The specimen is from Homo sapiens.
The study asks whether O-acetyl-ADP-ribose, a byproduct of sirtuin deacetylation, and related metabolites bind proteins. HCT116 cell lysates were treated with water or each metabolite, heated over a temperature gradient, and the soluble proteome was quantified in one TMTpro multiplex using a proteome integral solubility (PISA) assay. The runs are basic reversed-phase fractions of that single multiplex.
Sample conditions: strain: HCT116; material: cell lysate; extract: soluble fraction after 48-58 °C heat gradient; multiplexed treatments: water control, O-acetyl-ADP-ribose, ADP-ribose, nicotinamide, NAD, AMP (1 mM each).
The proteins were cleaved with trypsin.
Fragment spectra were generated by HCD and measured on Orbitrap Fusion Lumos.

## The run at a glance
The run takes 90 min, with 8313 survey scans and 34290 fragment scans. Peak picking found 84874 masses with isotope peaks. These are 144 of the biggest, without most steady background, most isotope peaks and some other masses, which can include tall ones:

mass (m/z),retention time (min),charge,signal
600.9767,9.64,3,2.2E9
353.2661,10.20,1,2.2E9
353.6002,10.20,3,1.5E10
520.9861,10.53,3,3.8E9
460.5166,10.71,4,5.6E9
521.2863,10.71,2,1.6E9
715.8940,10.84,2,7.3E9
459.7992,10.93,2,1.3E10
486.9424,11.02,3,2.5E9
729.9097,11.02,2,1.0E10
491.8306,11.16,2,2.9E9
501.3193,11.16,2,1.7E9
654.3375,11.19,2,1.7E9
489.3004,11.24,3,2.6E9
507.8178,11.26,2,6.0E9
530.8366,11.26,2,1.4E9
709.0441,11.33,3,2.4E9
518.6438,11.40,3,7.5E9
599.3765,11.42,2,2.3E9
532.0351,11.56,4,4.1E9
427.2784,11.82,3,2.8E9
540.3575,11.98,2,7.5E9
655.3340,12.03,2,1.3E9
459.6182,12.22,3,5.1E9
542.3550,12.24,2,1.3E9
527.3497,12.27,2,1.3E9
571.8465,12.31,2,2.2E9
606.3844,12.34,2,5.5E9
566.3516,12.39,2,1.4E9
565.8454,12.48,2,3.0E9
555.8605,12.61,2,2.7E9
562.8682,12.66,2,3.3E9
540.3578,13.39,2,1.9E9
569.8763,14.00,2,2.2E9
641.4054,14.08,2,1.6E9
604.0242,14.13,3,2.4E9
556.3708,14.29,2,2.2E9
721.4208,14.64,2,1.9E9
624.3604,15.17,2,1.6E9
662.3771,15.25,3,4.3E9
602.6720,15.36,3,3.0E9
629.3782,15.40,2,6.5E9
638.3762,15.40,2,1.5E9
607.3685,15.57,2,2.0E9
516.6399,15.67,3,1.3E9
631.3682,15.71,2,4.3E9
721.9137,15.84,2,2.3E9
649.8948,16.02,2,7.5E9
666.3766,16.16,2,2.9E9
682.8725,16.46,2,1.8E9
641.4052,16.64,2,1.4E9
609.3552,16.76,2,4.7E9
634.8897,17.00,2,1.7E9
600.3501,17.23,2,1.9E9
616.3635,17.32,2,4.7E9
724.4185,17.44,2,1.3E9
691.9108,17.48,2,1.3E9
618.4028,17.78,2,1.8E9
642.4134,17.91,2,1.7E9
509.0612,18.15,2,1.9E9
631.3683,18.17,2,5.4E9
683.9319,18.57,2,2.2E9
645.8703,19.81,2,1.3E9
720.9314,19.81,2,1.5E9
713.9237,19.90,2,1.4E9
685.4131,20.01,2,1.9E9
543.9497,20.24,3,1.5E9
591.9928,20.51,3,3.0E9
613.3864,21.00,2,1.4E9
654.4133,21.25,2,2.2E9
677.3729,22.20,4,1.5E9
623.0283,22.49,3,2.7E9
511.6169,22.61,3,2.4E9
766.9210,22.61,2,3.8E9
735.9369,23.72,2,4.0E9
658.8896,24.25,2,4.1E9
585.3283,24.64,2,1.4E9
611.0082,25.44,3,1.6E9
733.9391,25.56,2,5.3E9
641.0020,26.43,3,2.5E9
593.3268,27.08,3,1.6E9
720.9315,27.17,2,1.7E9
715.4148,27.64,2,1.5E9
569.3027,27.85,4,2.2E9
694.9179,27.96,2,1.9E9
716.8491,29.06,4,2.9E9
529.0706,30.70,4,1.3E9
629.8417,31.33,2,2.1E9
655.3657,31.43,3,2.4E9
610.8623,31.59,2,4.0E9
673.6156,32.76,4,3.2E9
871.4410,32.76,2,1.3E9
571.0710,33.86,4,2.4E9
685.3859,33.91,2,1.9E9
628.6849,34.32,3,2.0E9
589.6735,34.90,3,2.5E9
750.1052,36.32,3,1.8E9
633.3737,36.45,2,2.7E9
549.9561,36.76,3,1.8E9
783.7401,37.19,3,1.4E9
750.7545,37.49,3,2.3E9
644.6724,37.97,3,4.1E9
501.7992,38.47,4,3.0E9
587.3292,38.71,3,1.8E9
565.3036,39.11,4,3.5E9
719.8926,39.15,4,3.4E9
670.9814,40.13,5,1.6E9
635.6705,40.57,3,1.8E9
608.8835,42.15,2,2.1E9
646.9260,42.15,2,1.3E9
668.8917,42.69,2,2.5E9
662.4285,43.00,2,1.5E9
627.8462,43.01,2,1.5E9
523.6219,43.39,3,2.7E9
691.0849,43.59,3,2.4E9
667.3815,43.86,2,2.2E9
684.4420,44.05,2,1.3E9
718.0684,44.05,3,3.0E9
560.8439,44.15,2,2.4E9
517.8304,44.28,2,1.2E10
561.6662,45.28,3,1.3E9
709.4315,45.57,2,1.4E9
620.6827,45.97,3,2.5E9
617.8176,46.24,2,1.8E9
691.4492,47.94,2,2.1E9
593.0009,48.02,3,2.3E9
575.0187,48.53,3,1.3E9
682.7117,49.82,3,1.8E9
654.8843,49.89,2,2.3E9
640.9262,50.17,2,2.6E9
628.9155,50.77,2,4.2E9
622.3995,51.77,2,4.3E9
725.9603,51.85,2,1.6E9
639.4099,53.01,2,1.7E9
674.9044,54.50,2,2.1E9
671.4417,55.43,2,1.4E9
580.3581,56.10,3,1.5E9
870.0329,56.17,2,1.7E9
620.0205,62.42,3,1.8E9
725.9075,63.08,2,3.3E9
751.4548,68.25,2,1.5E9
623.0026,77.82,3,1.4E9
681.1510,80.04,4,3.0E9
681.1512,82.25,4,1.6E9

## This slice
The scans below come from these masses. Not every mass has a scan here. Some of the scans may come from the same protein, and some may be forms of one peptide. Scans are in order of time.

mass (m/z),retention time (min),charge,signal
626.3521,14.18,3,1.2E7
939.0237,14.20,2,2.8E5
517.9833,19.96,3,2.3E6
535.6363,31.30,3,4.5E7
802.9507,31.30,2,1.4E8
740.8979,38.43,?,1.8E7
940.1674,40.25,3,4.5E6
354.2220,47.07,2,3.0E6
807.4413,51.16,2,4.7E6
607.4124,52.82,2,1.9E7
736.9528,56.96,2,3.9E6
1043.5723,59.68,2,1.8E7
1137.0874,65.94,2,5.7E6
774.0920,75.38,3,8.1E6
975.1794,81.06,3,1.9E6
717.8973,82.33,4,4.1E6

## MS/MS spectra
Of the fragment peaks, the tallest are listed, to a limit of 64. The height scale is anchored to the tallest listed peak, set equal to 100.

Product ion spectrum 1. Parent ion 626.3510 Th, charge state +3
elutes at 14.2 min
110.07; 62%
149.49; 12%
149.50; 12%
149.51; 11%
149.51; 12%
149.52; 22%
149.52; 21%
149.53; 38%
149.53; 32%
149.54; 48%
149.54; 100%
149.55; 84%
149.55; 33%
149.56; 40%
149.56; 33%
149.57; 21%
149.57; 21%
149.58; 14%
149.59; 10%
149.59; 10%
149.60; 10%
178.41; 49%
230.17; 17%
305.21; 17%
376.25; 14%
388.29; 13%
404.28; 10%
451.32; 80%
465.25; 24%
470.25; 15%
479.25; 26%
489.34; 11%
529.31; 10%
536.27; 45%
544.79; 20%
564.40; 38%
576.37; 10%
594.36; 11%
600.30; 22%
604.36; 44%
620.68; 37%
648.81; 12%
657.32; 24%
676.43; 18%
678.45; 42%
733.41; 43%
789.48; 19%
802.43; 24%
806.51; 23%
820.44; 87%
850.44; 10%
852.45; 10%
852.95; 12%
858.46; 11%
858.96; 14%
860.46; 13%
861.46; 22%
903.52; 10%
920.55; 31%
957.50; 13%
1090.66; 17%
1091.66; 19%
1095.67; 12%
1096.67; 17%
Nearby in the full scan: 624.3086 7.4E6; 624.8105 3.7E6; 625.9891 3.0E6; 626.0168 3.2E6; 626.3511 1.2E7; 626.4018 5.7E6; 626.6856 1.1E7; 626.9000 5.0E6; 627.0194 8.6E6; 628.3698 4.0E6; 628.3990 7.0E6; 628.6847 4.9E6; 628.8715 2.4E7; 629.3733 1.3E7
Call: (tmtpro)-ALDESHNQNLK(tmtpro) - firm, 99%
From: Serine/threonine-protein kinase 10 (STK10, O94804)
Peak identities:
* 451.32 = y1
* 564.40 = y2
* 678.45 = y3
* 806.51 = y4
* 920.55 = y5
* 529.31 = y6++
* 376.25 = b1
* 489.34 = b2
* 604.36 = b3
* 733.41 = b4
* 820.44 = b5
* 957.50 = b6
* 479.25 = b6++
* 536.27 = b7++
* 600.30 = b8++
* 657.32 = b9++
* 789.48 = y4-NH3
* 903.52 = y5-NH3
* 802.43 = b5-H2O
* 470.25 = b6-H2O++
* 648.81 = b9-NH3++
* 576.37 = a3
* 620.68 = prec-NH3+++
* 110.07 = imm H
* 305.21 = cleaved tag

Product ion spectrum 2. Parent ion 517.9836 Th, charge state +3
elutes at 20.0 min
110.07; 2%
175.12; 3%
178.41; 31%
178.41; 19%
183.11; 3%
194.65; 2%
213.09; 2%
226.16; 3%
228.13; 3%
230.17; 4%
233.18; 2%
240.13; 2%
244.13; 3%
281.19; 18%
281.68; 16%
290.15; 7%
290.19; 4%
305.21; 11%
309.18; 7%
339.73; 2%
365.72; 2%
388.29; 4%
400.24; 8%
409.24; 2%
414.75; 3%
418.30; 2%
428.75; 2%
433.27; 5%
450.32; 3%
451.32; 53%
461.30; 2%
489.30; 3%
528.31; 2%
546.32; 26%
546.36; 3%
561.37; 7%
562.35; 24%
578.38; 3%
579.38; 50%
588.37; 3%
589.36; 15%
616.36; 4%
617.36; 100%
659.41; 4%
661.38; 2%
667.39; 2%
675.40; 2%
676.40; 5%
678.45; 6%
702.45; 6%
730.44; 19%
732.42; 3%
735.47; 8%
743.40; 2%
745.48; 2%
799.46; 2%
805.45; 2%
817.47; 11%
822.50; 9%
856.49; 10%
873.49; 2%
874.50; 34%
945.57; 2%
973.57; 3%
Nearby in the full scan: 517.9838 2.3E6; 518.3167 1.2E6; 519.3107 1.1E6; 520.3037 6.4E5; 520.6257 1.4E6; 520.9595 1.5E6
Call: (tmtpro)-PSGAISGVQK(tmtpro) - firm, 99%
From: Serine/threonine-protein kinase TBK1 (TBK1, Q9UHD2)
Peak identities:
* 451.32 = y1
* 226.16 = y1++
* 579.38 = y2
* 290.19 = y2++
* 678.45 = y3
* 339.73 = y3++
* 735.47 = y4
* 822.50 = y5
* 489.30 = b2
* 546.32 = b3
* 617.36 = b4
* 730.44 = b5
* 817.47 = b6
* 874.50 = b7
* 973.57 = b8
* 561.37 = y2-H2O
* 562.35 = y2-NH3
* 281.68 = y2-NH3++
* 528.31 = b3-H2O
* 799.46 = b6-H2O
* 856.49 = b7-H2O
* 461.30 = a2
* 589.36 = a4
* 702.45 = a5
* 945.57 = a8
* 228.13 = VQ internal
* 244.13 = SGV internal
* 305.21 = cleaved tag

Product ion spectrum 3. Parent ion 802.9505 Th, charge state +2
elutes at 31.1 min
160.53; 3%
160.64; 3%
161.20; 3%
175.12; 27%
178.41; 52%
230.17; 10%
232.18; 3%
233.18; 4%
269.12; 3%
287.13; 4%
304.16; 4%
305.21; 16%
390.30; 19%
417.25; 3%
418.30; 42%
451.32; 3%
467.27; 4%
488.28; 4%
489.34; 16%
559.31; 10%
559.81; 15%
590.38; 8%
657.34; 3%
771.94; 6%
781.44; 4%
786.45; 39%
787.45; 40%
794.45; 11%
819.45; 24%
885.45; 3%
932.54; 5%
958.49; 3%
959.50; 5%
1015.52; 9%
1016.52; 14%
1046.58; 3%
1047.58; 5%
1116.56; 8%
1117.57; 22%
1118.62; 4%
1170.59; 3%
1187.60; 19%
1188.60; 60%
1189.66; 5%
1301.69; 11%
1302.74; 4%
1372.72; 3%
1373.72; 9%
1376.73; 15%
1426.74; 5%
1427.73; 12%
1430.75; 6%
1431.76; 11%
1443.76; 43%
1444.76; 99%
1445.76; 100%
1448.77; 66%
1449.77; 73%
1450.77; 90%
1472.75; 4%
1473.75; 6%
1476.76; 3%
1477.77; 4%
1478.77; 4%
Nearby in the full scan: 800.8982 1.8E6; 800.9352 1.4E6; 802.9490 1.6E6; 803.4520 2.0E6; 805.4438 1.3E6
Call: (tmtpro)-IATGGDINAAIER - firm, 99%
From: Ubiquilin-4 (UBQLN4, Q9NRR5) (or a close relative)
Peak identities:
* 175.12 = y1
* 304.16 = y2
* 417.25 = y3
* 488.28 = y4
* 559.31 = y5
* 786.45 = y7
* 958.49 = y9
* 1015.52 = y10
* 1116.56 = y11
* 1187.60 = y12
* 418.30 = b1
* 489.34 = b2
* 590.38 = b3
* 819.45 = b6
* 932.54 = b7
* 1046.58 = b8
* 287.13 = y2-NH3
* 390.30 = a1
* 305.21 = cleaved tag
* 787.45 = y7 iso1

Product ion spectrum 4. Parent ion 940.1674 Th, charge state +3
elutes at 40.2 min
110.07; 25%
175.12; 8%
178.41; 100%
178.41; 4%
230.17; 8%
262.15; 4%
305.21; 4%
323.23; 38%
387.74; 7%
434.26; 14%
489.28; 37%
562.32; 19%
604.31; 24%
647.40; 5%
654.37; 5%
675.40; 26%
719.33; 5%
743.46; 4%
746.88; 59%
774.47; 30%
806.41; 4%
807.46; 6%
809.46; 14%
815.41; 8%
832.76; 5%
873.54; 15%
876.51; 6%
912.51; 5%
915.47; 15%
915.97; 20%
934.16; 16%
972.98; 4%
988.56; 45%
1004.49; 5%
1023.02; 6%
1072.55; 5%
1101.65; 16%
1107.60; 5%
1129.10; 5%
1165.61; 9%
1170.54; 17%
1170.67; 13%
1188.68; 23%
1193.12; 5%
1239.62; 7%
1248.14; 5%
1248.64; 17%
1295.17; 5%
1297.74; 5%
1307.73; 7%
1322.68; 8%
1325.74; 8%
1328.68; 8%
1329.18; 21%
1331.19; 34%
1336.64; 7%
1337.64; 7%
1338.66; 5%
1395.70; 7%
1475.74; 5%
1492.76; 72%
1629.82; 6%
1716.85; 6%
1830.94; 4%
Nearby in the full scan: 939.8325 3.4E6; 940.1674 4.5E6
Call: unassigned

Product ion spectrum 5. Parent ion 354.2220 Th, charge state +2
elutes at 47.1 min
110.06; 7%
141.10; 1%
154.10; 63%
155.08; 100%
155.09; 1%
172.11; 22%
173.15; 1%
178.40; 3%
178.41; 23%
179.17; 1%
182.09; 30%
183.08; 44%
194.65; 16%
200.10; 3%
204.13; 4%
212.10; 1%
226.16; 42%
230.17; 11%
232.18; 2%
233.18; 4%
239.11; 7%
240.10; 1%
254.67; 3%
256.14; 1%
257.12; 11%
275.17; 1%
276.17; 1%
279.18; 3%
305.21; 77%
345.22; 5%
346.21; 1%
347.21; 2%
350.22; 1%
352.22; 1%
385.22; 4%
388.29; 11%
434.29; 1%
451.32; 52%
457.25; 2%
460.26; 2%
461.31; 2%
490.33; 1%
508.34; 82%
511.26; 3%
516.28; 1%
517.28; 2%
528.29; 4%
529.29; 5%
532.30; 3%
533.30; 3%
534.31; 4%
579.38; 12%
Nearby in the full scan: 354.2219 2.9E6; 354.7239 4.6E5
Call: no confident match

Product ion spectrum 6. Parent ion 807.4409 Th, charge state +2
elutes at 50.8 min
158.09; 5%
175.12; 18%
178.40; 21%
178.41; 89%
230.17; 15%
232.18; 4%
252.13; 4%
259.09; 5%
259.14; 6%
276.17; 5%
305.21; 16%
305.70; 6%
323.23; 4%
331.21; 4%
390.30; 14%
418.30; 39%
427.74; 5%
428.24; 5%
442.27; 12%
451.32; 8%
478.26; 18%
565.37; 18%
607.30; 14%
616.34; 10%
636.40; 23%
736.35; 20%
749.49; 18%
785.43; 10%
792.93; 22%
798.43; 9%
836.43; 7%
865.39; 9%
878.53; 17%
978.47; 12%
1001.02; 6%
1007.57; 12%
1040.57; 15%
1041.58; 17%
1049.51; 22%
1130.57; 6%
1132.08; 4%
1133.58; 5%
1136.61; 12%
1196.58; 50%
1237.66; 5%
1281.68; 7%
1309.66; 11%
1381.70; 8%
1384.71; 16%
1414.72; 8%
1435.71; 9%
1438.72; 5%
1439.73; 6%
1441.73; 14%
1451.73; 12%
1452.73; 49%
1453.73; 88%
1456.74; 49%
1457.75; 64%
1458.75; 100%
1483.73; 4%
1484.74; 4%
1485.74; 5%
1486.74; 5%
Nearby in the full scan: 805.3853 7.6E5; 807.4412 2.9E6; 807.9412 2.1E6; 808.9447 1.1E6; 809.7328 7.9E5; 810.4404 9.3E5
Call: (tmtpro)-LFAIEEETTTR - firm, 99%
From: Serine/threonine-protein kinase TBK1 (TBK1, Q9UHD2)
Peak identities:
* 175.12 = y1
* 276.17 = y2
* 478.26 = y4
* 607.30 = y5
* 736.35 = y6
* 865.39 = y7
* 978.47 = y8
* 1049.51 = y9
* 1196.58 = y10
* 418.30 = b1
* 565.37 = b2
* 636.40 = b3
* 749.49 = b4
* 878.53 = b5
* 1007.57 = b6
* 1136.61 = b7
* 1237.66 = b8
* 158.09 = y1-NH3
* 259.14 = y2-NH3
* 390.30 = a1
* 798.43 = prec-H2O++
* 305.21 = cleaved tag

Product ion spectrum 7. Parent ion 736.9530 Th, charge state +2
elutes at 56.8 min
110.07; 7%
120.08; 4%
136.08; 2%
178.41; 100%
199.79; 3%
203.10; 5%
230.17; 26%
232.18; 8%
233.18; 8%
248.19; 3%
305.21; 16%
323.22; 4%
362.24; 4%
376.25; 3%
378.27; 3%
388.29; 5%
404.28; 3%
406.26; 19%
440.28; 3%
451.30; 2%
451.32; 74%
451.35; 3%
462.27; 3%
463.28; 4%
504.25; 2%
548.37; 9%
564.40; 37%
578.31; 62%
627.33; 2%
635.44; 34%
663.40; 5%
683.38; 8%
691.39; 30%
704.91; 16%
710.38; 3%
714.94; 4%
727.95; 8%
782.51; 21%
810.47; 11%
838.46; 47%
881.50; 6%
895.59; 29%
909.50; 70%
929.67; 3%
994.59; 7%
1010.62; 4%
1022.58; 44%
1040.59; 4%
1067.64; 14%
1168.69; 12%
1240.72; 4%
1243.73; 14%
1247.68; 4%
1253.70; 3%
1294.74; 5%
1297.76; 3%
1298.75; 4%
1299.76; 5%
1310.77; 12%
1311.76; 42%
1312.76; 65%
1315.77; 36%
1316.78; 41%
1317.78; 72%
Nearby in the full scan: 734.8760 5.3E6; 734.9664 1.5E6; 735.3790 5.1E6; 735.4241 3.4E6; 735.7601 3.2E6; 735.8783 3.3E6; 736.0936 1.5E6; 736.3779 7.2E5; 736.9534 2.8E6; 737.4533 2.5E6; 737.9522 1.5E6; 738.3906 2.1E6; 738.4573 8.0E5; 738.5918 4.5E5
Call: (tmtpro)-TGDLFAIK(tmtpro) - firm, 99%
From: Serine/threonine-protein kinase TBK1 (TBK1, Q9UHD2)
Peak identities:
* 451.32 = y1
* 564.40 = y2
* 635.44 = y3
* 782.51 = y4
* 895.59 = y5
* 1010.62 = y6
* 1067.64 = y7
* 406.26 = b1
* 463.28 = b2
* 578.31 = b3
* 691.39 = b4
* 838.46 = b5
* 909.50 = b6
* 1022.58 = b7
* 378.27 = a1
* 663.40 = a4
* 810.47 = a5
* 881.50 = a6
* 994.59 = a7
* 727.95 = prec-H2O++
* 120.08 = imm F
* 305.21 = cleaved tag

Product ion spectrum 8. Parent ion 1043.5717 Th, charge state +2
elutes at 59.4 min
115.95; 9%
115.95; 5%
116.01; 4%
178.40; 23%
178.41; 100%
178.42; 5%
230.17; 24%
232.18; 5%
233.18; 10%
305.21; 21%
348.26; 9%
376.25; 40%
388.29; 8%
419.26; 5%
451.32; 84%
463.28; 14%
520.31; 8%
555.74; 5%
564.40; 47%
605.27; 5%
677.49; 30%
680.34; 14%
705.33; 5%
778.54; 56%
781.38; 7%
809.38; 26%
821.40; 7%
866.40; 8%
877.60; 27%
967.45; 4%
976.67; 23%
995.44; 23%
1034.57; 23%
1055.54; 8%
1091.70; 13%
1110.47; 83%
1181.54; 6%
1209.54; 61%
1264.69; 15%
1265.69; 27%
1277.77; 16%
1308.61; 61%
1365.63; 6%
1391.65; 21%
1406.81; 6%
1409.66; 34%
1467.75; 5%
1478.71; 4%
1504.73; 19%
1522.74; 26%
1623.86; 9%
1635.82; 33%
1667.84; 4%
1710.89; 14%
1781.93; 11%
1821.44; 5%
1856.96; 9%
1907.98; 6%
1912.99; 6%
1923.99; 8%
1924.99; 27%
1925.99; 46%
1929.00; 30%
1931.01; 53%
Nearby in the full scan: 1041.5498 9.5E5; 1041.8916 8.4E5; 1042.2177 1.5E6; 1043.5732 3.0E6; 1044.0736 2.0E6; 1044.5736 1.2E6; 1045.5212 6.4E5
Call: (tmtpro)-ASGC(cam)EGEDVVTLLK(tmtpro) - firm, 99%
From: Hexokinase-2 (HK2, P52789)
Peak identities:
* 451.32 = y1
* 564.40 = y2
* 677.49 = y3
* 778.54 = y4
* 877.60 = y5
* 976.67 = y6
* 1091.70 = y7
* 1277.77 = y9
* 1406.81 = y10
* 1623.86 = y12
* 1710.89 = y13
* 376.25 = b1
* 463.28 = b2
* 520.31 = b3
* 680.34 = b4
* 809.38 = b5
* 866.40 = b6
* 995.44 = b7
* 1110.47 = b8
* 1209.54 = b9
* 1308.61 = b10
* 1409.66 = b11
* 1522.74 = b12
* 1635.82 = b13
* 1391.65 = b11-H2O
* 1504.73 = b12-H2O
* 348.26 = a1
* 781.38 = a5
* 967.45 = a7
* 1181.54 = a9
* 1034.57 = prec-H2O++
* 305.21 = cleaved tag

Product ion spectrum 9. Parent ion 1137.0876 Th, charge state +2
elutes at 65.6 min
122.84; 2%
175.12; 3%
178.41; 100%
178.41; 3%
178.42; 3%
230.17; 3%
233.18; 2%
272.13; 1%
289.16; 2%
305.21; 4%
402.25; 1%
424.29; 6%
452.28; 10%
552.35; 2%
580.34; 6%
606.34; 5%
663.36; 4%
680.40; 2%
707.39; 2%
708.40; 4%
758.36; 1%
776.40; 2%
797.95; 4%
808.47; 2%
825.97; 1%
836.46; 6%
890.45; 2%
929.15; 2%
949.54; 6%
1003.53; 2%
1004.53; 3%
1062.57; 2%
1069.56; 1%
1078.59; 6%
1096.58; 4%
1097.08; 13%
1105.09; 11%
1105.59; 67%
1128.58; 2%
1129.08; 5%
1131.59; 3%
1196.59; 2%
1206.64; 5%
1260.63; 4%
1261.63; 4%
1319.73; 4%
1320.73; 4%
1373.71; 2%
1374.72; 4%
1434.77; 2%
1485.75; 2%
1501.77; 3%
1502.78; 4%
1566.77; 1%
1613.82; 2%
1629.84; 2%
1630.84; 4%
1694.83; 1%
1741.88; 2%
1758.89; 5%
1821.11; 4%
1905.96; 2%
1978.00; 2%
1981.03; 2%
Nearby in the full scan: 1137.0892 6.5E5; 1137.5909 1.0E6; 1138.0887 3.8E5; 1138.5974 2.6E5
Call: (tmtpro)-FQQQLEQLNSM(ox)GFINR - firm, 99%
From: Ubiquilin-4 (UBQLN4, Q9NRR5)
Peak identities:
* 175.12 = y1
* 289.16 = y2
* 402.25 = y3
* 606.34 = y5
* 452.28 = b1
* 580.34 = b2
* 708.40 = b3
* 836.46 = b4
* 949.54 = b5
* 1078.59 = b6
* 1206.64 = b7
* 1319.73 = b8
* 272.13 = y2-NH3
* 776.40 = y7-CH4SO
* 890.45 = y8-CH4SO
* 1003.53 = y9-CH4SO
* 1131.59 = y10-CH4SO
* 1260.63 = y11-CH4SO
* 1373.71 = y12-CH4SO
* 1501.77 = y13-CH4SO
* 1629.84 = y14-CH4SO
* 1502.78 = b10-H2O
* 424.29 = a1
* 552.35 = a2
* 680.40 = a3
* 808.47 = a4
* 1105.09 = prec-CH4SO++
* 1128.58 = prec-NH3++
* 305.21 = cleaved tag
* 1261.63 = y11-CH4SO iso1
* 1320.73 = b8 iso1
* 1630.84 = y14-CH4SO iso1

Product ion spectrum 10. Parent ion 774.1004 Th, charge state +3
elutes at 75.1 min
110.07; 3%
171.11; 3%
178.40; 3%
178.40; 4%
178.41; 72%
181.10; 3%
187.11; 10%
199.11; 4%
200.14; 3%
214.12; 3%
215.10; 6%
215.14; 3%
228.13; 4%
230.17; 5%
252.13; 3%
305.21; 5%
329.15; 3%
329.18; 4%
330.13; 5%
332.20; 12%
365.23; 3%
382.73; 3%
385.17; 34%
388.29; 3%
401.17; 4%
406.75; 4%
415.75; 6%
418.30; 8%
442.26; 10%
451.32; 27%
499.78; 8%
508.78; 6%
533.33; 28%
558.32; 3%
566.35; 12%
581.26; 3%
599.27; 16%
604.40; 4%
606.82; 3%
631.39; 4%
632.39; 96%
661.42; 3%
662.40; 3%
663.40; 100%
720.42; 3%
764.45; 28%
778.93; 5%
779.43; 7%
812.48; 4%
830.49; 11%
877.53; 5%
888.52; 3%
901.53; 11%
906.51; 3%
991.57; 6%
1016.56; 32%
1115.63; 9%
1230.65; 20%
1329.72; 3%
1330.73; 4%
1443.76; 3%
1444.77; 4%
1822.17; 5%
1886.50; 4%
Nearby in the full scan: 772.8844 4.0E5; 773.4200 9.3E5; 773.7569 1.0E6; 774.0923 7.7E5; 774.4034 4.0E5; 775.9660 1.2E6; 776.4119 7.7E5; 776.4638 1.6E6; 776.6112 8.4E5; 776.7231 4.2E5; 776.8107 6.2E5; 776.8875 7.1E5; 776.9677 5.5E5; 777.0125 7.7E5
Call: (tmtpro)-IDVPTADVDVNLTPDK(tmtpro) - firm, 99%
From: PMS1 protein homolog 1 (PMS1, P54277)
Peak identities:
* 451.32 = y1
* 566.35 = y2
* 663.40 = y3
* 332.20 = y3++
* 764.45 = y4
* 382.73 = y4++
* 877.53 = y5
* 991.57 = y6
* 418.30 = b1
* 533.33 = b2
* 632.39 = b3
* 830.49 = b5
* 901.53 = b6
* 1016.56 = b7
* 1115.63 = b8
* 1230.65 = b9
* 1329.72 = b10
* 1443.76 = b11
* 812.48 = b5-H2O
* 604.40 = a3
* 171.11 = PT-CO internal
* 181.10 = PT-H2O internal
* 187.11 = DV-CO internal
* 199.11 = PT internal
* 200.14 = NL-CO internal
* 214.12 = VN internal
* 215.10 = DV internal
* 215.14 = LT internal
* 228.13 = NL internal
* 329.15 = DVN internal
* 329.18 = NLT internal
* 330.13 = DVD internal
* 385.17 = PTAD internal
* 401.17 = ADVD internal
* 599.27 = PTADVD internal
* 305.21 = cleaved tag
* 1330.73 = b10 iso1
* 1444.77 = b11 iso1

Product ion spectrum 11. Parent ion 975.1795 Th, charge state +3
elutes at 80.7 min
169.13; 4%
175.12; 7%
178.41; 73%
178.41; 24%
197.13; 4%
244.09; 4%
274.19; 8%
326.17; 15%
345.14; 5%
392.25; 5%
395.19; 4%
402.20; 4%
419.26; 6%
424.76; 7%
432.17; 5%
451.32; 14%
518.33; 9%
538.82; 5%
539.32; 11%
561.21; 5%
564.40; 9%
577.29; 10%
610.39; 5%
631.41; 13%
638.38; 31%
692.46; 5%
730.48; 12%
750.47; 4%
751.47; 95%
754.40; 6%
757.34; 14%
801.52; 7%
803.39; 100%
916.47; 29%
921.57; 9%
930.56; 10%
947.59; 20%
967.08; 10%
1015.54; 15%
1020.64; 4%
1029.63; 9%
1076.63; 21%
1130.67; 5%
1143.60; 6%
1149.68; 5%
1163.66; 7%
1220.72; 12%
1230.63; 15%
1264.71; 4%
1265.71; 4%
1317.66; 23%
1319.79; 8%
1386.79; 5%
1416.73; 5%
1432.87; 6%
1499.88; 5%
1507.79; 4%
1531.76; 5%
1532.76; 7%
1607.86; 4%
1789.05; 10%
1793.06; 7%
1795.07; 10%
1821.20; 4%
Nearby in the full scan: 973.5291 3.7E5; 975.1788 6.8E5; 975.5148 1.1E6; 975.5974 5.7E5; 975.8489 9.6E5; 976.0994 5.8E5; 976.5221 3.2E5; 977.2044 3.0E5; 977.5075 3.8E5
Call: (tmtpro)-SFVLPVESTQDVSSQVIPESSEVR - firm, 99%
From: Beta/gamma crystallin domain-containing protein 1 (CRYBG1, Q9Y4K1)
Peak identities:
* 175.12 = y1
* 274.19 = y2
* 577.29 = y5
* 803.39 = y7
* 402.20 = y7++
* 916.47 = y8
* 1015.54 = y9
* 1143.60 = y10
* 1230.63 = y11
* 1317.66 = y12
* 1416.73 = y13
* 1531.76 = y14
* 392.25 = b1
* 539.32 = b2
* 638.38 = b3
* 751.47 = b4
* 947.59 = b6
* 1076.63 = b7
* 1163.66 = b8
* 1264.71 = b9
* 1507.79 = b11
* 610.39 = a3
* 169.13 = PV-CO internal
* 197.13 = PV internal
* 244.09 = QD internal
* 326.17 = PVE internal
* 345.14 = TQD internal
* 432.17 = STQD internal
* 1265.71 = b9 iso1
* 1532.76 = y14 iso1

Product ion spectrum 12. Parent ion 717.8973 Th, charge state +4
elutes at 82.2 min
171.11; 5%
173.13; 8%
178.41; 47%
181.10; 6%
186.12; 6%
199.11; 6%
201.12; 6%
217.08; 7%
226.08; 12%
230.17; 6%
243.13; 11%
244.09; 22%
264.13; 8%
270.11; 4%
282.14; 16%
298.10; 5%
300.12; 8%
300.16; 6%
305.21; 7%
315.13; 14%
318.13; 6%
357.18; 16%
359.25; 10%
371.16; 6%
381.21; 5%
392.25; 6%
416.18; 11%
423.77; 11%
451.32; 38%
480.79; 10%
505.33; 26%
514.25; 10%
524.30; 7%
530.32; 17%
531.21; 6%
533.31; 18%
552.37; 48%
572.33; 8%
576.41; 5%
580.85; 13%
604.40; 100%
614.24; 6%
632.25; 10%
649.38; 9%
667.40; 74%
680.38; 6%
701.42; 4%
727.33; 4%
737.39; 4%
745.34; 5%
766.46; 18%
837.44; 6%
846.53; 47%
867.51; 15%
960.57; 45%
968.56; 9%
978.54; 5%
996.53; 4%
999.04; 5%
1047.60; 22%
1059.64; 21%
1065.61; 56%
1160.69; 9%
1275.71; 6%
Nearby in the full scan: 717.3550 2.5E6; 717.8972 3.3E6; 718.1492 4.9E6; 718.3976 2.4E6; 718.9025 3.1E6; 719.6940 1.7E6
Call: (tmtpro)-SLVLENVTDTAQDIPTTVDTK(tmtpro) - firm, 99%
From: Beta/gamma crystallin domain-containing protein 1 (CRYBG1, Q9Y4K1)
Peak identities:
* 451.32 = y1
* 552.37 = y2
* 667.40 = y3
* 766.46 = y4
* 867.51 = y5
* 968.56 = y6
* 1065.61 = y7
* 533.31 = y7++
* 392.25 = b1
* 505.33 = b2
* 604.40 = b3
* 846.53 = b5
* 960.57 = b6
* 1059.64 = b7
* 1160.69 = b8
* 1275.71 = b9
* 649.38 = y3-H2O
* 1047.60 = y7-H2O
* 524.30 = y7-H2O++
* 580.85 = y8-H2O++
* 576.41 = a3
* 171.11 = PT-CO internal
* 173.13 = VT-CO internal
* 181.10 = PT-H2O internal
* 199.11 = PT internal
* 201.12 = VT internal
* 217.08 = TD internal
* 226.08 = EN-H2O internal
* 243.13 = LE internal
* 244.09 = EN internal
* 282.14 = PTT-H2O internal
* 300.12 = TDT-H2O internal
* 300.16 = PTT internal
* 315.13 = AQD internal
* 318.13 = TDT internal
* 357.18 = LEN internal
* 416.18 = DTAQ internal
* 514.25 = PTTVD internal
* 305.21 = cleaved tag

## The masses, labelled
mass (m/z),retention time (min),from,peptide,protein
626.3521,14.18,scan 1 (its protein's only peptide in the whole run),(tmtpro)-ALDESHNQNLK(tmtpro),STK10 (rests on one peptide)
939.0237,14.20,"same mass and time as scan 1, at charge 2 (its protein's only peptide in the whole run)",(tmtpro)-ALDESHNQNLK(tmtpro),STK10 (rests on one peptide)
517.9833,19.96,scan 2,(tmtpro)-PSGAISGVQK(tmtpro),TBK1
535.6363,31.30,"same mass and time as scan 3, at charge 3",(tmtpro)-IATGGDINAAIER,UBQLN4 (or a close relative)
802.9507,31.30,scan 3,(tmtpro)-IATGGDINAAIER,UBQLN4 (or a close relative)
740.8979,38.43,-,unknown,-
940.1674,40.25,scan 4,unknown,-
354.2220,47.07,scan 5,unknown,-
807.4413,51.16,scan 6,(tmtpro)-LFAIEEETTTR,TBK1
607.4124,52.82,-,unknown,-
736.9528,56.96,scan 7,(tmtpro)-TGDLFAIK(tmtpro),TBK1
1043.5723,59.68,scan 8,(tmtpro)-ASGC(cam)EGEDVVTLLK(tmtpro),HK2
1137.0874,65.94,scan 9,(tmtpro)-FQQQLEQLNSM(ox)GFINR,UBQLN4
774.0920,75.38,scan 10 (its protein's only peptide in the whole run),(tmtpro)-IDVPTADVDVNLTPDK(tmtpro),PMS1 (rests on one peptide)
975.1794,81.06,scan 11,(tmtpro)-SFVLPVESTQDVSSQVIPESSEVR,CRYBG1
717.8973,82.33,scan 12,(tmtpro)-SLVLENVTDTAQDIPTTVDTK(tmtpro),CRYBG1

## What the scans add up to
- Scans 2, 6 and 7: 3 peptides of Serine/threonine-protein kinase TBK1 (TBK1, Q9UHD2). These scans cover residues 31-38, 70-80 and 242-251 of its 729 residues.
- Scans 3 and 9: 2 peptides of Ubiquilin-4 (UBQLN4, Q9NRR5). These scans cover residues 559-574 and 582-594 of its 601 residues. 1 of the peptides could also come from a close relative.
- Scans 11 and 12: 2 peptides of Beta/gamma crystallin domain-containing protein 1 (CRYBG1, Q9Y4K1). These scans cover residues 825-845 and 959-982 of its 2131 residues.